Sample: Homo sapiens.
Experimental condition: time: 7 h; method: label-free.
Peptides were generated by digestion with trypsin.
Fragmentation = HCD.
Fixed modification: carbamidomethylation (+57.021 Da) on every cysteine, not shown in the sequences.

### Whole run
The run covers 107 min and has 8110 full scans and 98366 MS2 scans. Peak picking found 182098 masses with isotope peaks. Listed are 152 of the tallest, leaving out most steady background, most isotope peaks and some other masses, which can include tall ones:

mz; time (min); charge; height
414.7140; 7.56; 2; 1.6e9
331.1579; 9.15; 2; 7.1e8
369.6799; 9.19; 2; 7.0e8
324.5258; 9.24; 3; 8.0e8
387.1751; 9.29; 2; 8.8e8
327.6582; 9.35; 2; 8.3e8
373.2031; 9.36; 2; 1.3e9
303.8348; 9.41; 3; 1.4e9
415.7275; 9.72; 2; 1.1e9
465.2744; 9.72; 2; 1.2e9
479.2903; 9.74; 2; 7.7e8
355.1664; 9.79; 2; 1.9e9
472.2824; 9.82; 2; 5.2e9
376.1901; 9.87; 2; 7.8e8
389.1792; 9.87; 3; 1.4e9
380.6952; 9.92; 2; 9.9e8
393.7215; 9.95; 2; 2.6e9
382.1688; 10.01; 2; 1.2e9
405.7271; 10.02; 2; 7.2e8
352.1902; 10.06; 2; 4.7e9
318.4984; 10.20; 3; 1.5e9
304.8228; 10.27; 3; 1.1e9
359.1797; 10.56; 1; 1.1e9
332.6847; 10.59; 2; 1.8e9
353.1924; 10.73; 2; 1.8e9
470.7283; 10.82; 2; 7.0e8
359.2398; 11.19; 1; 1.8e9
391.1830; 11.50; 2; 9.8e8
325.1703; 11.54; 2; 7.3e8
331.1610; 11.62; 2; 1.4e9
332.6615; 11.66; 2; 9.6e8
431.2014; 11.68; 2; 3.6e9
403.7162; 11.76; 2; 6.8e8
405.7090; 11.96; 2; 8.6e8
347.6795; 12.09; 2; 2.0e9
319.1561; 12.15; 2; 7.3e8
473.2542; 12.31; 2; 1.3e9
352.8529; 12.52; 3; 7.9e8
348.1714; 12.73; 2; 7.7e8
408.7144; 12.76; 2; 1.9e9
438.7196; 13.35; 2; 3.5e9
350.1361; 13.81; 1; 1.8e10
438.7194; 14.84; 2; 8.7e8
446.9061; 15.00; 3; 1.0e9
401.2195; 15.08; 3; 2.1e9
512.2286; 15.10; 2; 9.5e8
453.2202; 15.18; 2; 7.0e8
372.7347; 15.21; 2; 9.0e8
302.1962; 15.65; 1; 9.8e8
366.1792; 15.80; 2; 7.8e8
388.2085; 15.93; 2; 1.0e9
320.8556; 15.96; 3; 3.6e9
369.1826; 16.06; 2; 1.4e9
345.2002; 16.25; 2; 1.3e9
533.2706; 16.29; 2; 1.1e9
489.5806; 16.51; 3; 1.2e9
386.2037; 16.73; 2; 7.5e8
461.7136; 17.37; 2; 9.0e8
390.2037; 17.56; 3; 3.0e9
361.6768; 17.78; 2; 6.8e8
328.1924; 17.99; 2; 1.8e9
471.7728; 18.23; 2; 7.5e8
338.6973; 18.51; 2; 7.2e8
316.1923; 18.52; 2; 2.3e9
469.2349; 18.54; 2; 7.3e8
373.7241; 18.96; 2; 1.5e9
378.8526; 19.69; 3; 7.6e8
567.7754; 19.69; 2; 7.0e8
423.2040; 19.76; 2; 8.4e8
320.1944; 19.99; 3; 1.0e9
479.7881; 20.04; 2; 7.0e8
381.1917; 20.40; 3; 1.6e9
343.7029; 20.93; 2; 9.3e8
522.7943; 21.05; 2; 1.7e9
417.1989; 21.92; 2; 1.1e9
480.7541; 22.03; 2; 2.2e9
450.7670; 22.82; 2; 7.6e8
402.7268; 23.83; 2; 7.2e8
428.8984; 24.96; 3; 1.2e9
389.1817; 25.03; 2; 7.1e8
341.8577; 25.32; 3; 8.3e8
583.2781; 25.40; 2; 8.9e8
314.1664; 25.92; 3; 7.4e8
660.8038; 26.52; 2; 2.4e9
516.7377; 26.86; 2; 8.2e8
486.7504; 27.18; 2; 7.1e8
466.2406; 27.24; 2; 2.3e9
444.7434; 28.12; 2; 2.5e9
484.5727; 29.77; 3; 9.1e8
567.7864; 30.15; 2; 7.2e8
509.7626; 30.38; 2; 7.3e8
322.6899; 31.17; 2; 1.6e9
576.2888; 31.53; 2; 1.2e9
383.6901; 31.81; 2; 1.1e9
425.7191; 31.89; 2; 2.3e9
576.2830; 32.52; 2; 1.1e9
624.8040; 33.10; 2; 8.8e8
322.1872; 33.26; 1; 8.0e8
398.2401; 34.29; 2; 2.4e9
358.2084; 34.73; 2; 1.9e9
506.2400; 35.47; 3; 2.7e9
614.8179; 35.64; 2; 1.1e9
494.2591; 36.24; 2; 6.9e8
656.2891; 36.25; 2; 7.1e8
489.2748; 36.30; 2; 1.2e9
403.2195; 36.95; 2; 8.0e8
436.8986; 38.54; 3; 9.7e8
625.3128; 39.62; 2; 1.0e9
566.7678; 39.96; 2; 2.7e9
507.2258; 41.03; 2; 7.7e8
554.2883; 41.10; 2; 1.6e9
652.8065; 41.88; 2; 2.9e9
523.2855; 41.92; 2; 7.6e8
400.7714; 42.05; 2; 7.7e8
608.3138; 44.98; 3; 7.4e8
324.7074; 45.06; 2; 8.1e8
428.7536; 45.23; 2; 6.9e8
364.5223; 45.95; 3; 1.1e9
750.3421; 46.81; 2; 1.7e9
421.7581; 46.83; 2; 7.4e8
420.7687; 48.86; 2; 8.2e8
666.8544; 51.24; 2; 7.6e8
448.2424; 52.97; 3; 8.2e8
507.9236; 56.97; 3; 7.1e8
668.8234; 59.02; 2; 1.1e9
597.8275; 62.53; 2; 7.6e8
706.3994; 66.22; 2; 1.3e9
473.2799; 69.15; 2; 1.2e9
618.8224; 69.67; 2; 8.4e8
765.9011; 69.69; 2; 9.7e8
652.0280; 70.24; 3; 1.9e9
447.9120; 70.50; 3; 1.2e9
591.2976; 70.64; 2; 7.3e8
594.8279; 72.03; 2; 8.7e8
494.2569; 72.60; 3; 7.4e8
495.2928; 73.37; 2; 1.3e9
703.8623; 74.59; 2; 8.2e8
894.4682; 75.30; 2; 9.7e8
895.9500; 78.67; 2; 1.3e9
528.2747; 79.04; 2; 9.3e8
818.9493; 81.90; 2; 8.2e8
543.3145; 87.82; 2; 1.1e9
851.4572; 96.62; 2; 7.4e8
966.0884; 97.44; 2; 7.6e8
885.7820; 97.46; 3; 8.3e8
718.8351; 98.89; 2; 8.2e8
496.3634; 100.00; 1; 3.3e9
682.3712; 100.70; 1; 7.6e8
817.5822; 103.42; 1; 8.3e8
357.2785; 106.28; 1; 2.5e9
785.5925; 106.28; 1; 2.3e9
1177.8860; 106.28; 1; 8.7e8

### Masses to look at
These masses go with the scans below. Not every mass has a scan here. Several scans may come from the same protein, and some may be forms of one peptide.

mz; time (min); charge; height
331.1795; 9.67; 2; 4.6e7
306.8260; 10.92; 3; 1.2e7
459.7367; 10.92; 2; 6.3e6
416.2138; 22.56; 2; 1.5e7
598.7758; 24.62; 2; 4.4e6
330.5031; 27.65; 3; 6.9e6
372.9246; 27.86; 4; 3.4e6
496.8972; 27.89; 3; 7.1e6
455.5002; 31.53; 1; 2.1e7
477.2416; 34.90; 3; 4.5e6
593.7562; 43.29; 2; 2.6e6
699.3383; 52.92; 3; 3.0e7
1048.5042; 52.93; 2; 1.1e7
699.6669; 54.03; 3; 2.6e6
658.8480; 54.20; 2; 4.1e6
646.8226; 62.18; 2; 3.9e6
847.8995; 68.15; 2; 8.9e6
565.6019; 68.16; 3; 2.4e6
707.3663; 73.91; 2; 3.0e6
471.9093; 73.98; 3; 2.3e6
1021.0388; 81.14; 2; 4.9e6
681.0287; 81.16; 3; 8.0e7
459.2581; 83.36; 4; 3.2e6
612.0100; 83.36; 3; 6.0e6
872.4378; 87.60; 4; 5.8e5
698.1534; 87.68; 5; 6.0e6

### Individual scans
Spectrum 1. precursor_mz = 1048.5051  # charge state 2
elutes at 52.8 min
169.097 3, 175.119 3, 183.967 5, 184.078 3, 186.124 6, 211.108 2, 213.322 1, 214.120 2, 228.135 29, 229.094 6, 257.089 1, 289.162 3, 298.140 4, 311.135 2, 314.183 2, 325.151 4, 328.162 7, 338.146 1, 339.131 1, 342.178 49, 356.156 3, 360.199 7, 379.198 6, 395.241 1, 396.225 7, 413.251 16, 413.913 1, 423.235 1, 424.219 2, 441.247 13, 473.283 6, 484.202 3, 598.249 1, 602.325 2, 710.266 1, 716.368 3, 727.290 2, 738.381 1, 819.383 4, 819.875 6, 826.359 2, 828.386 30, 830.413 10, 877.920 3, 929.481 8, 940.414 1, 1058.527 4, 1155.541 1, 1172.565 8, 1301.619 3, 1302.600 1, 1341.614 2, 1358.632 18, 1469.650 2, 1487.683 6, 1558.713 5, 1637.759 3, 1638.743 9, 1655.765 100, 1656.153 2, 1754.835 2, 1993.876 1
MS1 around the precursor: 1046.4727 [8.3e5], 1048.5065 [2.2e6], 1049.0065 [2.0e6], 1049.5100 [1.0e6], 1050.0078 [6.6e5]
Matches:
- INNVPAEGENEVNNELANR (prob. 99%)
Marked peaks:
1655.765 → y15
342.178 → b3
828.386 → y15²⁺
228.135 → b2
1358.632 → y12
413.251 → a4
441.247 → b4
830.413 → y7
1638.743 → y15-NH3
1172.565 → y10
929.481 → y8
360.199 → y3
328.162 → internal NNV
229.094 → internal NN
186.124 → internal NV-CO
819.875 → y15-NH3²⁺
473.283 → y4
1487.683 → y13
1558.713 → y14
298.140 → internal PAE
325.151 → b3-NH3
819.383 → y15-H2O²⁺
1058.527 → y9
1637.759 → y15-H2O
716.368 → y6
169.097 → internal PA
289.162 → y2
1301.619 → y11
175.119 → y1
877.920 → y16²⁺
484.202 → internal PAEGE
602.325 → y5
214.120 → internal NV
211.108 → b2-NH3
424.219 → b4-NH3
314.183 → a3
1754.835 → y16
1341.614 → y12-NH3
738.381 → b7
598.249 → internal PAEGEN
423.235 → b4-H2O
1155.541 → y10-NH3

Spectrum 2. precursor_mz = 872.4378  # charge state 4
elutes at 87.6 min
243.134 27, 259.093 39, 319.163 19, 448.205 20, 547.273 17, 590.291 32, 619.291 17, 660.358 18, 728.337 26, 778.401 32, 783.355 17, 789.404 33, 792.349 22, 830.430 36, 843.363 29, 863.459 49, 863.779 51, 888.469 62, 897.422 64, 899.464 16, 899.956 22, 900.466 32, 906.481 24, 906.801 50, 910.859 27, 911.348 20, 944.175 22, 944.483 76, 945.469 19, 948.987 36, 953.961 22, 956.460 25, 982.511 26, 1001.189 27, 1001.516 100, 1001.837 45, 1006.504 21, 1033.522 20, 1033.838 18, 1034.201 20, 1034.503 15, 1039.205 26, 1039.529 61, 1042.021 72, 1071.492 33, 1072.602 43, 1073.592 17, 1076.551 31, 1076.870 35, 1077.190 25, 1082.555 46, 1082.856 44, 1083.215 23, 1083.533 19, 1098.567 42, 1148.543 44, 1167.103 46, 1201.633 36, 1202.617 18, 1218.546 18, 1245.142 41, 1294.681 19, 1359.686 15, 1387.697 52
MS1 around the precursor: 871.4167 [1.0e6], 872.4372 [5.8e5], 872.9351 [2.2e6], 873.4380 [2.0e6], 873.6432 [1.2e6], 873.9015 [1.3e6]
Matches:
- ELENGNLEVGVHIADVSHFIRPGNALDQESAR (prob. 90%)
Marked peaks:
1042.021 → y19²⁺
1387.697 → b13-NH3
863.459 → y24³⁺
1167.103 → y21²⁺
1098.567 → y20²⁺
1245.142 → y23²⁺
830.430 → y23³⁺
948.987 → y17²⁺
590.291 → y5
778.401 → y21³⁺
1001.189 → y28³⁺
243.134 → b2
1039.205 → y29³⁺
906.481 → y25³⁺
944.175 → y26³⁺
1006.504 → y18²⁺
1033.522 → y19-NH3²⁺
1294.681 → y24²⁺
899.464 → y16²⁺

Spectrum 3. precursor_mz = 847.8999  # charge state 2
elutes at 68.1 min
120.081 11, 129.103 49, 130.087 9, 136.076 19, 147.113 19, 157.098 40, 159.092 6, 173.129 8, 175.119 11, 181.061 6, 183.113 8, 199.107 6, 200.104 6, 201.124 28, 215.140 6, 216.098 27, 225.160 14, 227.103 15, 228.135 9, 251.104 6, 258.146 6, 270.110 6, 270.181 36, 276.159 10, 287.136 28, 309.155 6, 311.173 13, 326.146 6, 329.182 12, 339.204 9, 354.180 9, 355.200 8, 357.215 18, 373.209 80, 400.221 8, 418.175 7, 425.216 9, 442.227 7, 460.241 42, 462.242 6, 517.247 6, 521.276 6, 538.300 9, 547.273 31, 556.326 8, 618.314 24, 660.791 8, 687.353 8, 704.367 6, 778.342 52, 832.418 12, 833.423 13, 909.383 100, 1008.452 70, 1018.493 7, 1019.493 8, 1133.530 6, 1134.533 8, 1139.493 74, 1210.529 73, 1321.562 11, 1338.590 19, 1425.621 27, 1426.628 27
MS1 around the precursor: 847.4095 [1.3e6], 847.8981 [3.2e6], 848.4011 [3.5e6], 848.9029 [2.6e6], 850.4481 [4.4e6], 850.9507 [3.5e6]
Matches:
- GVLSQAMVMCASSPEK (prob. 99%)
Marked peaks:
909.383 → y8
373.209 → y3
1139.493 → y10
1210.529 → y11
1008.452 → y9
778.342 → y7
129.103 → a2
460.241 → y4
157.098 → b2
270.181 → b3
547.273 → y5
201.124 → internal LS
287.136 → internal SQA
1426.628 → y13 M+1
216.098 → internal SQ
1425.621 → y13
618.314 → y6
147.113 → y1
1338.590 → y12
357.215 → b4
227.103 → internal PE
311.173 → internal LSQ-H2O
329.182 → internal LSQ
1321.562 → y12-NH3
276.159 → y2
130.087 → y1-NH3
538.300 → b6-H2O
339.204 → b4-H2O
355.200 → y3-H2O
660.791 → y12-H2O²⁺
687.353 → b7
173.129 → internal LS-CO
183.113 → internal LS-H2O
400.221 → internal LSQA
442.227 → y4-H2O
418.175 → internal SQAM
199.107 → internal PE-CO
258.146 → y2-H2O
200.104 → internal QA

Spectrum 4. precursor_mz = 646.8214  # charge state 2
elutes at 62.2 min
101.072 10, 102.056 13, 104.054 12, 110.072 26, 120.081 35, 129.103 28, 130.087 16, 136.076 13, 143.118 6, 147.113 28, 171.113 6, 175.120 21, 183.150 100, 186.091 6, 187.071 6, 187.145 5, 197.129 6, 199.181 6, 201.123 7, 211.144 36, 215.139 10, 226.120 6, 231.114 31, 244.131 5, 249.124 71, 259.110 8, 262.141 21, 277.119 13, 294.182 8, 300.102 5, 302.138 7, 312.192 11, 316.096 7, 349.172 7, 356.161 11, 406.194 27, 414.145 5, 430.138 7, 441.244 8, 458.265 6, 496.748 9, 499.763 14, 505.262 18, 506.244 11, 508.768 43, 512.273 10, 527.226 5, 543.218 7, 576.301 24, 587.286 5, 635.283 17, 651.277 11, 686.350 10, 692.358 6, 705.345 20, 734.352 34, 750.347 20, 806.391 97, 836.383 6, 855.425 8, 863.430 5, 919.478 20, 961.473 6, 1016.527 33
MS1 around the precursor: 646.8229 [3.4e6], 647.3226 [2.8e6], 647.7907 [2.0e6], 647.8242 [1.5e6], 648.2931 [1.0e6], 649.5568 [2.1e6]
Matches:
- EFPITEAVGSDK (prob. 99%)
Marked peaks:
183.150 → internal PI-CO
806.391 → y8
249.124 → a2
508.768 → y10²⁺
211.144 → internal PI
120.081 → F immonium
1016.527 → y10
129.103 → y1-H2O
147.113 → y1
406.194 → y4
576.301 → y6
262.141 → y2
919.478 → y9
705.345 → y7
505.262 → y5
130.087 → y1-NH3
499.763 → y10-H2O²⁺
277.119 → b2
102.056 → a1
312.192 → internal PIT
356.161 → b3-H2O
512.273 → internal PITEA
215.139 → internal IT
259.110 → b2-H2O
294.182 → internal PIT-H2O
349.172 → y3
302.138 → internal TEA
143.118 → internal AV-CO
171.113 → internal AV
197.129 → internal IT-H2O
187.145 → internal IT-CO
244.131 → y2-H2O
Probable second peptide in the scan: EGM[+15.9949]NIVEAMER, 2+, precursor 647.79. Ions: y1 175.120, b2 187.071, y4 506.244, y5 635.283, y6 734.352, y8 961.473

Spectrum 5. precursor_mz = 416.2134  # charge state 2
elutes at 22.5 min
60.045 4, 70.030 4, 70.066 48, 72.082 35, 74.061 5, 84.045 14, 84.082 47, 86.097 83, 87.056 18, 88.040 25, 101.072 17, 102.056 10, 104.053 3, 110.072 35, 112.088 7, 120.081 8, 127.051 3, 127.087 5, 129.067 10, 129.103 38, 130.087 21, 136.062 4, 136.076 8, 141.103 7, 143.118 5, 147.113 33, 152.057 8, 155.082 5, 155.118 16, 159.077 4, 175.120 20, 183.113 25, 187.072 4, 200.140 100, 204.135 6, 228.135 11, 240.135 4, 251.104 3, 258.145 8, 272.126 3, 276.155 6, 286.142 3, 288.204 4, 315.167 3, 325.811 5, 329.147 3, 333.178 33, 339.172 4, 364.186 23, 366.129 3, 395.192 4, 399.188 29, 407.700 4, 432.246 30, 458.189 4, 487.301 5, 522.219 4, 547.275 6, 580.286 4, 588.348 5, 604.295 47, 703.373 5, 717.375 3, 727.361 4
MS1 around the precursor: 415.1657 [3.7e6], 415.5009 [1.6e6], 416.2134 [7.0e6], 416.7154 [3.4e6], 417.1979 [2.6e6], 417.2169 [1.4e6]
Matches:
- NLGDVGEK (prob. 99%)
Marked peaks:
200.140 → a2
86.097 → L/I immonium
84.082 → K-NH3 immonium
604.295 → y6
129.103 → y1-H2O
72.082 → V immonium
147.113 → y1
333.178 → y3
432.246 → y4
88.040 → D immonium
130.087 → y1-NH3
87.056 → a1
84.045 → E-H2O immonium
228.135 → b2
102.056 → E immonium
258.145 → y2-H2O
547.275 → y5
276.155 → y2
187.072 → internal GE
159.077 → internal GE-CO
407.700 → precursor-NH3²⁺
315.167 → y3-H2O
329.147 → internal GDVG
717.375 → y7
272.126 → internal GDV
286.142 → internal LGD

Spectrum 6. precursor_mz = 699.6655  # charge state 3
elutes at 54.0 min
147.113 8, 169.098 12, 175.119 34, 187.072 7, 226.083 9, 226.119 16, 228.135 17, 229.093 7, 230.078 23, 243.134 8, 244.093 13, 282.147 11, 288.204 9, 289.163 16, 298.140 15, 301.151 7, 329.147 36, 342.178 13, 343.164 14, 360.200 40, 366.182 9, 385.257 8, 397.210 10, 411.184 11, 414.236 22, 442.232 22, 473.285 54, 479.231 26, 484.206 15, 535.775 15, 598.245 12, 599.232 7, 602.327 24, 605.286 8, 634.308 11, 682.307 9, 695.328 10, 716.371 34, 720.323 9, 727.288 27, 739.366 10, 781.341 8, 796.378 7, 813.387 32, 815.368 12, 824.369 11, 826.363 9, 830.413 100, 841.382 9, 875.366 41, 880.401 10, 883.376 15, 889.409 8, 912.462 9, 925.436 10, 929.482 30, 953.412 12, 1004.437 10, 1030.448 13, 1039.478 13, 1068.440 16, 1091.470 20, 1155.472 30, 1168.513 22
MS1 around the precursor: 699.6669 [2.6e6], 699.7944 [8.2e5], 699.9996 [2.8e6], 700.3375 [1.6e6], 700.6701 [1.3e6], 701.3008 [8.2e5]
Compared with scan 1, this peptide measures about 0.98 Da heavier. Recurring here: scan 1's y1, y2, y3, y4, y5, y6, y7 and y8. Shifted by that mass: scan 1's b3 to 343.164, b4 to 442.232, b7 to 739.366.
Matches:
- INN[+0.9840]VPAEGENEVNNELANR (prob. 90%)
- IN[+0.9840]NVPAEGENEVNNELANR (prob. 5%)
These differ only in where the modification sits.
Marked peaks (best match):
830.413 → y7
473.285 → y4
360.200 → y3
329.147 → internal NN[+0.9840]V
175.119 → y1
716.371 → y6
813.387 → y7-NH3
929.482 → y8
602.327 → y5
230.078 → internal NN[+0.9840]
414.236 → a4
1168.513 → b11
442.232 → b4
228.135 → b2
289.163 → y2
484.206 → internal PAEGE
298.140 → internal PAE
343.164 → b3
1039.478 → b10
244.093 → internal EN
169.098 → internal PA
598.245 → internal PAEGEN
925.436 → b9
397.210 → internal VPAE
739.366 → b7
226.083 → internal EN-H2O
912.462 → y8-NH3
243.134 → internal EL
796.378 → b8
187.072 → internal EG
229.093 → internal NN

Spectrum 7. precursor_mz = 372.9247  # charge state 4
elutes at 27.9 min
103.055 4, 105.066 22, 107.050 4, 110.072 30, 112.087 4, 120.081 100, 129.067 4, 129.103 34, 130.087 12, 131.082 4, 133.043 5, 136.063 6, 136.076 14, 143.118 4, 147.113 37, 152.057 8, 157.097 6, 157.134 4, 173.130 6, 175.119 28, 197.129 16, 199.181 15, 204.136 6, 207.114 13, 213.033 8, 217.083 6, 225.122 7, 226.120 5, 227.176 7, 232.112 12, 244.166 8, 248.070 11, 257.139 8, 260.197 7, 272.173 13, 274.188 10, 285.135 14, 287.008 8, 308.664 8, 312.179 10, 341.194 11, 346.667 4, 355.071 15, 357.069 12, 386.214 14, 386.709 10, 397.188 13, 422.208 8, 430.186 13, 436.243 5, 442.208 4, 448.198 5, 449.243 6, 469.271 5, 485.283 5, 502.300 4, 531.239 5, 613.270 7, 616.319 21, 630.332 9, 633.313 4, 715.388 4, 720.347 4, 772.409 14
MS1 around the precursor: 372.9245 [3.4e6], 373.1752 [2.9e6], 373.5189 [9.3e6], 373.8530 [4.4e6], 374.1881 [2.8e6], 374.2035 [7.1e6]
Matches:
- HFYTFTNEHHR (prob. 99%)
Marked peaks:
120.081 → F immonium
110.072 → H immonium
175.119 → y1
285.135 → b2
136.076 → Y immonium
430.186 → b3-H2O
397.188 → y6²⁺
312.179 → y2
257.139 → a2
225.122 → y3²⁺
449.243 → y3
531.239 → b4-H2O
448.198 → b3
112.087 → R-NH3 immonium
346.667 → y5²⁺

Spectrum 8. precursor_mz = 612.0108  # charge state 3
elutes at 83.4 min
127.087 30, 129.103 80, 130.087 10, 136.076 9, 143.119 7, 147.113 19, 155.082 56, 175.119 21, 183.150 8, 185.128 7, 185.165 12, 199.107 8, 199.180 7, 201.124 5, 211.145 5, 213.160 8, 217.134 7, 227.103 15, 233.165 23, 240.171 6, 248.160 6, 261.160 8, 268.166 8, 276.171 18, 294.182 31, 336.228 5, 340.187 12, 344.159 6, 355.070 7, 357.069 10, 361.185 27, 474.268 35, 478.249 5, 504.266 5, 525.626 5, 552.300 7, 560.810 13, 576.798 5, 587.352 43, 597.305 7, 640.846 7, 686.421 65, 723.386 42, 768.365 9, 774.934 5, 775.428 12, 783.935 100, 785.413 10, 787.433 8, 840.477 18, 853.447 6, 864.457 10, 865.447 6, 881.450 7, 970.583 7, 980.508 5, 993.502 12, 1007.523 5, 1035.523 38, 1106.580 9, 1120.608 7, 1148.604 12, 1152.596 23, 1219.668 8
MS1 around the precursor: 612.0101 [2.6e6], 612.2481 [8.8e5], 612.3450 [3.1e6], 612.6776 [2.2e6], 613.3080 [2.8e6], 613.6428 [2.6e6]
Matches:
- GPLPLRDDNGIVLLGER (prob. 99%)
Marked peaks:
783.935 → y14²⁺
686.421 → y6
155.082 → b2
587.352 → y5
1035.523 → b10
474.268 → y4
294.182 → y5²⁺
127.087 → a2
361.185 → y3
175.119 → y1
840.477 → y15²⁺
1148.604 → b11
185.165 → internal IV-CO
775.428 → y14-NH3²⁺
864.457 → b8
268.166 → b3
183.150 → internal PL-CO
213.160 → internal IV
1120.608 → a11
597.305 → internal PLRDD
240.171 → a3
344.159 → y3-NH3
1007.523 → a10
211.145 → internal PL
774.934 → y14-H2O²⁺

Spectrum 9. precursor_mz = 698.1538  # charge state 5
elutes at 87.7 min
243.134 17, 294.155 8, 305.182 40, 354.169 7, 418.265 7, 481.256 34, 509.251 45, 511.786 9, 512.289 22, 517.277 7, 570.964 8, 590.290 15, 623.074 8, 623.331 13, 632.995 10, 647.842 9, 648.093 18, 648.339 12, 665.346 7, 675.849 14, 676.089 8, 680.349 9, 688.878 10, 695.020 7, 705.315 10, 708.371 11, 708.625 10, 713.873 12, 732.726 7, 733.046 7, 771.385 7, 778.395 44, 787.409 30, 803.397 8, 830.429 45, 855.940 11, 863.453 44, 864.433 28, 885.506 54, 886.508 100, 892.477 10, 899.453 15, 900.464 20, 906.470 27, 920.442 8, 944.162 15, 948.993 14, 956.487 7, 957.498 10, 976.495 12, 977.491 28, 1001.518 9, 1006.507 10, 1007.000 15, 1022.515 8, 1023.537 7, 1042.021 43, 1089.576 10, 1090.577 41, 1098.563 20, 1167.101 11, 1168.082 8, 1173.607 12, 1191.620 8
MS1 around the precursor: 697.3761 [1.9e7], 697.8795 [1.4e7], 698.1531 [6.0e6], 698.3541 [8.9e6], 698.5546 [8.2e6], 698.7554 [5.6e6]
The same neutral mass as scan 2, in a different charge state and at about the same time. The peaks in common include that scan's y19²⁺, y20²⁺, y21²⁺, y21³⁺, y23³⁺, y24³⁺, y25³⁺ and y26³⁺.
Matches:
- ELENGNLEVGVHIADVSHFIRPGNALDQESAR (prob. 99%)
Marked peaks:
830.429 → y23³⁺
863.453 → y24³⁺
778.395 → y21³⁺
1042.021 → y19²⁺
787.409 → y14²⁺
906.470 → y25³⁺
1098.563 → y20²⁺
243.134 → b2
899.453 → y16²⁺
590.290 → y5
944.162 → y26³⁺
1007.000 → y18²⁺ M+1
948.993 → y17²⁺
713.873 → y13²⁺
648.339 → y12-H2O²⁺
1167.101 → y21²⁺
855.940 → y15²⁺
705.315 → y6
1006.507 → y18²⁺
632.995 → y17³⁺
294.155 → internal GVH
570.964 → y15³⁺
695.020 → y19³⁺
354.169 → b3-H2O

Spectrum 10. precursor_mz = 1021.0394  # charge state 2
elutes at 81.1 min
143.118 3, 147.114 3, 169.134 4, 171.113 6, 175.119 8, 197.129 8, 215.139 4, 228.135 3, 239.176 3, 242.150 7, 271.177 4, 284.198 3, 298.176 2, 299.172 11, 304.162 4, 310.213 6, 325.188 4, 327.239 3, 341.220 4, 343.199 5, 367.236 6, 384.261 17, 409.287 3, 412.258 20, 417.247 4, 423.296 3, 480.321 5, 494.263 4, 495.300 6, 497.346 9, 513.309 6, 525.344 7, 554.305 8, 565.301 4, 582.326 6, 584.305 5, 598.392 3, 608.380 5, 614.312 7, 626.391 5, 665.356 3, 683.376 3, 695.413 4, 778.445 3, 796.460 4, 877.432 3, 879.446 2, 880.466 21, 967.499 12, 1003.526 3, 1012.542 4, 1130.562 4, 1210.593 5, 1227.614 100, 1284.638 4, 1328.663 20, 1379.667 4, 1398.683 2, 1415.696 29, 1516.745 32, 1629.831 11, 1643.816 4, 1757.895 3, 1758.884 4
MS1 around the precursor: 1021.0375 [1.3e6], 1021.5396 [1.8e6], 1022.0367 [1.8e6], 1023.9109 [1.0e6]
Matches:
- GLLGALTSTPYSPTQHLER (prob. 99%)
Marked peaks:
1227.614 → y10
1516.745 → y13
1415.696 → y12
880.466 → y7
412.258 → b5
1328.663 → y11
384.261 → a5
967.499 → y8
1629.831 → y14
497.346 → a6
175.119 → y1
197.129 → internal LT-H2O
554.305 → y4
525.344 → b6
242.150 → internal LGA
614.312 → y10²⁺
171.113 → b2
608.380 → b7-H2O
1210.593 → y10-NH3
626.391 → b7
343.199 → internal GALT
796.460 → b9-H2O
417.247 → y3
1130.562 → y9
304.162 → y2
695.413 → b8-H2O
341.220 → b4
1758.884 → y16 M+1
215.139 → internal LT
143.118 → a2
284.198 → b3
598.392 → a7
1757.895 → y16
879.446 → y16²⁺

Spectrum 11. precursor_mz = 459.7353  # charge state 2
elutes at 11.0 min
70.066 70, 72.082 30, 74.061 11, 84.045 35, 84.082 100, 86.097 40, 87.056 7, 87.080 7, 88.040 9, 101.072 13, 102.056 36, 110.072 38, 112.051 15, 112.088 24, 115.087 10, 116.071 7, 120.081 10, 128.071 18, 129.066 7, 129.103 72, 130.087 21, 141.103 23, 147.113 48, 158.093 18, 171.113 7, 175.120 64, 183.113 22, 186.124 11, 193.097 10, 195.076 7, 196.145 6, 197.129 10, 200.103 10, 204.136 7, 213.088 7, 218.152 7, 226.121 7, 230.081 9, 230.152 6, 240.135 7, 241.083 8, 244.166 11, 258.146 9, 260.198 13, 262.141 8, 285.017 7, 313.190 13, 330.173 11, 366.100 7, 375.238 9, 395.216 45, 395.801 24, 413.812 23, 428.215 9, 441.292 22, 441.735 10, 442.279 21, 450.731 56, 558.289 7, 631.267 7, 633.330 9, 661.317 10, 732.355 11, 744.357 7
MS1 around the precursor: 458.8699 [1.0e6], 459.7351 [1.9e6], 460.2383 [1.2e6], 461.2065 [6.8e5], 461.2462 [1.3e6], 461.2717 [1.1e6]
Matches:
- EREESLR (prob. 95%)
Marked peaks:
175.120 → y1
450.731 → precursor-H2O²⁺
395.216 → y6²⁺
86.097 → L/I immonium
102.056 → a1
84.045 → E-H2O immonium
112.088 → R-NH3 immonium
158.093 → y1-NH3
633.330 → y5
375.238 → y3
631.267 → b5
744.357 → b6

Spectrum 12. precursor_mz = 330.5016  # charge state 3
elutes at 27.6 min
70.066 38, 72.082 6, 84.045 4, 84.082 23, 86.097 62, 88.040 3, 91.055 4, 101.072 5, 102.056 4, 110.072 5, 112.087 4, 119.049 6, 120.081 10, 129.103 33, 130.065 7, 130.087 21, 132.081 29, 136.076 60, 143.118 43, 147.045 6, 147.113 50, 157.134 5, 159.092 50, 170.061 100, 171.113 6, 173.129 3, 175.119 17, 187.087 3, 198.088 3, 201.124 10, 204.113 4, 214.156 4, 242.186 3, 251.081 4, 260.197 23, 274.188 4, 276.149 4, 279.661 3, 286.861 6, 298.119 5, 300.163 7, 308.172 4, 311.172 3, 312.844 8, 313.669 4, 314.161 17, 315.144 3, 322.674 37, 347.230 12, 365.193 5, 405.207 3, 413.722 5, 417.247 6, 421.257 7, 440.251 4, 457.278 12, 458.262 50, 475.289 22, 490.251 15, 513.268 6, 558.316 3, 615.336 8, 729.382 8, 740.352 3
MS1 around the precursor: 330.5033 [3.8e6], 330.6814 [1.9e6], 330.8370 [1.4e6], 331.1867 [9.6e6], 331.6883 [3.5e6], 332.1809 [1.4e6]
Matches:
- YPNGHFVR (prob. 90%)
Marked peaks:
136.076 → Y immonium
70.066 → P immonium
175.119 → y1
120.081 → F immonium
729.382 → y6
615.336 → y5
421.257 → y3
72.082 → V immonium
413.722 → y7²⁺
365.193 → y6²⁺
110.072 → H immonium
274.188 → y2
308.172 → y5²⁺
112.087 → R-NH3 immonium
276.149 → y7³⁺
405.207 → y7-NH3²⁺
279.661 → y4²⁺
558.316 → y4

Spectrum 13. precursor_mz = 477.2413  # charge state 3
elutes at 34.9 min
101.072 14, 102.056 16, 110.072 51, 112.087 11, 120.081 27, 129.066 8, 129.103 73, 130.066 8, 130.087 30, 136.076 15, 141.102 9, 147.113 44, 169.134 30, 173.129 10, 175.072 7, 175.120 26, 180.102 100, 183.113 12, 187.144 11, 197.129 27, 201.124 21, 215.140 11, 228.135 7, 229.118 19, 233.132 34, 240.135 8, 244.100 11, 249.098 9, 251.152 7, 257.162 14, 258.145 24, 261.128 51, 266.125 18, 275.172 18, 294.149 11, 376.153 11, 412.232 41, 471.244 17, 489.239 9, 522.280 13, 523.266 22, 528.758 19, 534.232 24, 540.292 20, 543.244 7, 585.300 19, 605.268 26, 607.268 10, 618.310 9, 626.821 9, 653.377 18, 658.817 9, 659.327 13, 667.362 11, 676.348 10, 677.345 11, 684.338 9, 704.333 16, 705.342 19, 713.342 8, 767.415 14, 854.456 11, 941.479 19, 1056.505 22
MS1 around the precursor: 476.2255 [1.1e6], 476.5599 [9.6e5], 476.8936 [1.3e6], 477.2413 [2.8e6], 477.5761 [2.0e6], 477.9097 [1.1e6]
Matches:
- IM[+15.9949]LDSSNLQHQK (prob. 99%)
Marked peaks:
129.103 → y1-H2O
110.072 → H immonium
261.128 → b2
147.113 → y1
412.232 → y3
233.132 → a2
130.087 → y1-NH3
197.129 → b2-CH4SO
258.145 → y2-NH3
1056.505 → y9
523.266 → y4-NH3
540.292 → y4
585.300 → y10²⁺
941.479 → y8
528.758 → y9²⁺
275.172 → y2
653.377 → y5
471.244 → y8²⁺
101.072 → Q immonium
257.162 → y2-H2O
767.415 → y6
522.280 → y4-H2O
854.456 → y7
376.153 → internal M[+15.9949]LD
658.817 → y11²⁺
489.239 → b4
626.821 → y11-CH4SO²⁺

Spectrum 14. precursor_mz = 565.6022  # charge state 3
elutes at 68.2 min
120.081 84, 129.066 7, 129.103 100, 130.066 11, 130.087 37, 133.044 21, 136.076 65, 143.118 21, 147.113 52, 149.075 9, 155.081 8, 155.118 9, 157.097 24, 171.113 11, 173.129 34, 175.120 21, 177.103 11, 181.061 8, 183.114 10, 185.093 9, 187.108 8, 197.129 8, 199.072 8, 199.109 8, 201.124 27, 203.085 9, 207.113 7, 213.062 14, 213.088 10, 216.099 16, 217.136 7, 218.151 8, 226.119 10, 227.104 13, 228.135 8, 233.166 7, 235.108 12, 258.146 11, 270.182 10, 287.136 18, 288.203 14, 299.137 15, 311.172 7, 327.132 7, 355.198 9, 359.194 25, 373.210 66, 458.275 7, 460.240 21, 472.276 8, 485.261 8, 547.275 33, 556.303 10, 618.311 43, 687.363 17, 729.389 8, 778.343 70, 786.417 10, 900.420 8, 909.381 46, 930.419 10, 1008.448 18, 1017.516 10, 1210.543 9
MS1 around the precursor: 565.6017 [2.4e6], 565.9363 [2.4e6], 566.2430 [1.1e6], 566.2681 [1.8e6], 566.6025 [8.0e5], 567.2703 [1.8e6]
The same neutral mass as scan 3, in a different charge state and at about the same time. The peaks in common include scan 3's y1, y3, y4, y5, y6, y7, y8 and y9.
Matches:
- GVLSQAMVMCASSPEK (prob. 99%)
Marked peaks:
129.103 → a2
778.343 → y7
373.210 → y3
147.113 → y1
909.381 → y8
618.311 → y6
130.087 → y1-NH3
173.129 → internal LS-CO
547.275 → y5
201.124 → internal LS
157.097 → b2
460.240 → y4
133.044 → C(cam) immonium
1008.448 → y9
287.136 → internal SQA
216.099 → internal SQ
227.104 → internal PE
258.146 → y2-H2O
270.182 → b3
786.417 → b8
183.114 → internal LS-H2O
185.093 → internal SP
203.085 → internal AM
355.198 → y3-H2O
187.108 → y3²⁺
199.109 → internal PE-CO

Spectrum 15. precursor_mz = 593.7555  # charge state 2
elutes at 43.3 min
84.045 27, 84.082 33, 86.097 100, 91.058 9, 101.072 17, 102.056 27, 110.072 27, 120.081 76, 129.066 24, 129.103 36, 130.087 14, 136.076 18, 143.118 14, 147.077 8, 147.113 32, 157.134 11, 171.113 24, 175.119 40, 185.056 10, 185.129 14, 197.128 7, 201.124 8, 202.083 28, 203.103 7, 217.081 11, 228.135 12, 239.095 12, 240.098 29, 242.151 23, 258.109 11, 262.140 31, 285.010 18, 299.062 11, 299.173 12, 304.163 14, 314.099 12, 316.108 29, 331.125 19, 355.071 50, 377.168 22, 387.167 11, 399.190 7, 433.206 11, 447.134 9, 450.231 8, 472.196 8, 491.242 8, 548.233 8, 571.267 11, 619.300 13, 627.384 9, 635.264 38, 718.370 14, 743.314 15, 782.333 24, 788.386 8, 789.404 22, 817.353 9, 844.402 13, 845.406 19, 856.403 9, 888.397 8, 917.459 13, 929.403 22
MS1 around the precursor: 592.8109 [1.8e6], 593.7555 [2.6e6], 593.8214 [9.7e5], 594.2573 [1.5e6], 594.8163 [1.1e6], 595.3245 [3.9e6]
Matches:
- EQFFSDEER (prob. 99%)
Marked peaks:
120.081 → F immonium
175.119 → y1
635.264 → y5
240.098 → b2-H2O
102.056 → a1
84.045 → E-H2O immonium
782.333 → y6
929.403 → y7
101.072 → Q immonium
304.163 → y2
433.206 → y3
258.109 → b2
387.167 → b3-H2O
548.233 → y4

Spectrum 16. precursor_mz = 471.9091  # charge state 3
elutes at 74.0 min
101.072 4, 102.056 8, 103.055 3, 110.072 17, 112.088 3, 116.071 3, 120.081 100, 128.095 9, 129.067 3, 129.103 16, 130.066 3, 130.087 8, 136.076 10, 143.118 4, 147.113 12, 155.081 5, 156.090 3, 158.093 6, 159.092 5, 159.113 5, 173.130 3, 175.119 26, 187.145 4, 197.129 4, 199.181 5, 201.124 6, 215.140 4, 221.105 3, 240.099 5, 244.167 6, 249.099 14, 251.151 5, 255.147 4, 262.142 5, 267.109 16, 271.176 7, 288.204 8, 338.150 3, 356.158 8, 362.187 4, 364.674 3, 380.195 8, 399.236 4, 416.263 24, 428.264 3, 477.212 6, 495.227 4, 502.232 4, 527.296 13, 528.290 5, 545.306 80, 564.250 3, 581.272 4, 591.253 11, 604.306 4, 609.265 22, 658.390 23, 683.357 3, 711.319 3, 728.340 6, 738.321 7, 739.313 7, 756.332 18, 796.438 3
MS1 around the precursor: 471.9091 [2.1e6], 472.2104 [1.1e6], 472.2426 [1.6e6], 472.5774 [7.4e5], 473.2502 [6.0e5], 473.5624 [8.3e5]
Matches:
- EHIDNFLEQLR (prob. 99%)
Marked peaks:
120.081 → F immonium
545.306 → y4
175.119 → y1
416.263 → y3
658.390 → y5
609.265 → b5
756.332 → b6
110.072 → H immonium
267.109 → b2
249.099 → b2-H2O
527.296 → y4-H2O
591.253 → b5-H2O
380.195 → b3
102.056 → a1
288.204 → y2
738.321 → b6-H2O
739.313 → b6-NH3
271.176 → y2-NH3
728.340 → a6
477.212 → b4-H2O
158.093 → y1-NH3
251.151 → internal HI
581.272 → a5
399.236 → y3-NH3
495.227 → b4
101.072 → Q immonium
362.187 → b3-H2O
112.088 → R-NH3 immonium

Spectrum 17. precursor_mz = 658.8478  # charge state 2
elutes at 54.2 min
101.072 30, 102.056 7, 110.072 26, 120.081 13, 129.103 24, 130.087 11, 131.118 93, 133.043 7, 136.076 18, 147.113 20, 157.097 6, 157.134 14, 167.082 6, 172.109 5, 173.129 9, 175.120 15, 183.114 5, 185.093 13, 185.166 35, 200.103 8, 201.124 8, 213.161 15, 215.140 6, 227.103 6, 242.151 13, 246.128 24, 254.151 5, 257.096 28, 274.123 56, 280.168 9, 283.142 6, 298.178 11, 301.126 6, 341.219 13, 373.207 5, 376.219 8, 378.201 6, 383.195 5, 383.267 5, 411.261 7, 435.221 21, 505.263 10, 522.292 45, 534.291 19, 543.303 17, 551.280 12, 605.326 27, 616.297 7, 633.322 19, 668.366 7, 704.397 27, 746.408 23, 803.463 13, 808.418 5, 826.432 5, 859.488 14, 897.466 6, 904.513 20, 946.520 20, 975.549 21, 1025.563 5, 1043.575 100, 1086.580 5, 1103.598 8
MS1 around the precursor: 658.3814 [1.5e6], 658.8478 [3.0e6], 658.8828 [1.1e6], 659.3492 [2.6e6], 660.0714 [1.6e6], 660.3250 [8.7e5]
Matches:
- LCPSLIQESAAK (prob. 99%)
Marked peaks:
1043.575 → y10
274.123 → b2
522.292 → y10²⁺
101.072 → Q immonium
246.128 → a2
129.103 → y1-H2O
746.408 → y7
147.113 → y1
946.520 → y9
633.322 → y6
859.488 → y8
130.087 → y1-NH3
298.178 → internal PSL
505.263 → y5
280.168 → internal PSL-H2O
376.219 → y4
201.124 → y2-NH3
668.366 → internal PSLIQE
411.261 → internal PSLI
102.056 → E immonium
133.043 → C(cam) immonium
616.297 → y6-NH3
1025.563 → y10-H2O
Probable second peptide in the scan: VLQATVVAVGSGSK, 2+, precursor 658.38. Ions: b2 213.161, b3 341.219, y4 378.201, y5 435.221, y6 534.291, y7 605.326, y8 704.397, y9 803.463, y10 904.513, y11 975.549

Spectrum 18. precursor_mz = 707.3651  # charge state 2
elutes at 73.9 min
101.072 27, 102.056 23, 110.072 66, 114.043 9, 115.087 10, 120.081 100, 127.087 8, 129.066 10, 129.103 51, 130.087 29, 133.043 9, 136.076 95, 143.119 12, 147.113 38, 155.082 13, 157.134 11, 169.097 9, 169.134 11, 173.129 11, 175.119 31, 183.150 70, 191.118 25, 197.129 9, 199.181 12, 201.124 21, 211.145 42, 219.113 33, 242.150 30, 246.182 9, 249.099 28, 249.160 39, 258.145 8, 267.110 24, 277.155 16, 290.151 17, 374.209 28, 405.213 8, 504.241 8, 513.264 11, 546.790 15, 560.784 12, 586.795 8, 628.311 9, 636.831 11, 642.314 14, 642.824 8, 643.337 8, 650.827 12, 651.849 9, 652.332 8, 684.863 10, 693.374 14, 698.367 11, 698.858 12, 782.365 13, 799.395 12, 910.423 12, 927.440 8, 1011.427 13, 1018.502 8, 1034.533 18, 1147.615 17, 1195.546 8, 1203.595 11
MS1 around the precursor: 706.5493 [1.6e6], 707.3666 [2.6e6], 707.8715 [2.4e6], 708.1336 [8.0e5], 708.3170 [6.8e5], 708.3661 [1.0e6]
Matches:
- EHIDNFLEQLR (prob. 80%)
Marked peaks:
120.081 → F immonium
110.072 → H immonium
175.119 → y1
249.099 → b2-H2O
101.072 → Q immonium
267.110 → b2
102.056 → a1
1034.533 → y8
1147.615 → y9
698.858 → precursor-NH3²⁺
698.367 → precursor-H2O²⁺

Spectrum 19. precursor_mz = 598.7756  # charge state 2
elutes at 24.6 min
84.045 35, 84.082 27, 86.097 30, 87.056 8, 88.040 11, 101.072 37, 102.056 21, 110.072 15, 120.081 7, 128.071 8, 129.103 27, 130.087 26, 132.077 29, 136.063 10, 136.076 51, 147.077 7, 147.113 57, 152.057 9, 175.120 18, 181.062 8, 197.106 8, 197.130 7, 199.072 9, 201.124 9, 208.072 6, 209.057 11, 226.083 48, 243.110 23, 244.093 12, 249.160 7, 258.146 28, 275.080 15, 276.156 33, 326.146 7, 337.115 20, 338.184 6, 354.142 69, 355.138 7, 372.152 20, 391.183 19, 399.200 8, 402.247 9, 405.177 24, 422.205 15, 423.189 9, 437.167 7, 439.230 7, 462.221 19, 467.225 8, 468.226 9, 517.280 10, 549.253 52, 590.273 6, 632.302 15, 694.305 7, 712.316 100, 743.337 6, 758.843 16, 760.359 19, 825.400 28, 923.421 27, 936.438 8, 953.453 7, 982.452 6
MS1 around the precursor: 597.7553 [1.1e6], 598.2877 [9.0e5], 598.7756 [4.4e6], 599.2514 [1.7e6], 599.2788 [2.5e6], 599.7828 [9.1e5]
Matches:
- ENQIYSADEK (prob. 99%)
Marked peaks:
712.316 → y6
354.142 → b3-H2O
147.113 → y1
549.253 → y5
136.076 → Y immonium
226.083 → b2-H2O
101.072 → Q immonium
84.045 → E-H2O immonium
276.156 → y2
86.097 → L/I immonium
825.400 → y7
258.146 → y2-H2O
129.103 → y1-H2O
84.082 → K-NH3 immonium
130.087 → y1-NH3
243.110 → internal NQ
102.056 → a1
372.152 → b3
462.221 → y4
391.183 → y3
244.093 → b2
88.040 → D immonium
468.226 → y8-H2O²⁺
467.225 → b4-H2O
936.438 → y8-NH3
87.056 → N immonium
953.453 → y8
694.305 → y6-H2O
437.167 → internal YSAD
Probable second peptide in the scan: NCYQDDINR, 2+, precursor 599.25. Ions: y1 175.120, b2 275.080, y3 402.247, y5 632.302, y6 760.359, y7 923.421

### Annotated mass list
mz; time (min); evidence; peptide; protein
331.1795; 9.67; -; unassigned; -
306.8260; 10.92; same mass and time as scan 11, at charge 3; EREESLR; NKAP (or a close relative)
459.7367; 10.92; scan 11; EREESLR; NKAP (or a close relative)
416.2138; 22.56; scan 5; NLGDVGEK; DIS3
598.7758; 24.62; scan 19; ENQIYSADEK; NKAP (or a close relative)
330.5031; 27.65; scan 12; YPNGHFVR; DIS3 (or a close relative)
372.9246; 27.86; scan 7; HFYTFTNEHHR; DIS3
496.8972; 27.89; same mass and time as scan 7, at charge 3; HFYTFTNEHHR; DIS3
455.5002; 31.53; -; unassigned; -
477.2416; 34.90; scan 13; IM[+15.9949]LDSSNLQHQK; DIS3
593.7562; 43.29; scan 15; EQFFSDEER; MIS18BP1
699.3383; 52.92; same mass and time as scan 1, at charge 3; INNVPAEGENEVNNELANR; CYRIB
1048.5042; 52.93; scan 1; INNVPAEGENEVNNELANR; CYRIB
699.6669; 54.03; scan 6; INN[+0.9840]VPAEGENEVNNELANR (site uncertain); CYRIB
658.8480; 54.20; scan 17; LCPSLIQESAAK; DUS3L
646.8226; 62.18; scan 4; EFPITEAVGSDK; MIS18BP1
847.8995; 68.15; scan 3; GVLSQAMVMCASSPEK; AIMP1
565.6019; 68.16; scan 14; GVLSQAMVMCASSPEK; AIMP1
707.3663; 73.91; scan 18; EHIDNFLEQLR (uncertain); MIS18BP1, if the peptide is right
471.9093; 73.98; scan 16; EHIDNFLEQLR; MIS18BP1
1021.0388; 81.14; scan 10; GLLGALTSTPYSPTQHLER; CYRIB
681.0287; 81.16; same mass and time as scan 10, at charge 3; GLLGALTSTPYSPTQHLER; CYRIB
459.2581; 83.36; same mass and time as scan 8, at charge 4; GPLPLRDDNGIVLLGER; MTOR
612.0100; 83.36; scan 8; GPLPLRDDNGIVLLGER; MTOR
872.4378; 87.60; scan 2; ELENGNLEVGVHIADVSHFIRPGNALDQESAR; DIS3
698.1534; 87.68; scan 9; ELENGNLEVGVHIADVSHFIRPGNALDQESAR; DIS3

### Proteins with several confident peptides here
- Scans 1, 6 and 10: 2 peptides of CYFIP-related Rac1 interactor B (CYRIB, Q9NUQ9). These scans cover residues 106-124 and 168-186 of its 324 residues.
- Scans 2, 5, 7, 9, 12 and 13: 5 peptides of Exosome complex exonuclease RRP44 (DIS3, Q9Y2L1). These scans cover residues 119-129, 411-426, 494-525 and 911-922 of its 958 residues. 1 of the peptides could also come from a close relative.
- Scans 4, 15 and 16: 3 peptides of Mis18-binding protein 1 (MIS18BP1, Q6P0N0). These scans cover residues 469-479, 630-638 and 851-862 of its 1132 residues. Scan 18 may belong here too.
- Scans 11 and 19: 2 peptides of NF-kappa-B-activating protein (NKAP, Q8N5F7). These scans cover residues 121-127 and 370-379 of its 415 residues. Each could also come from a close relative.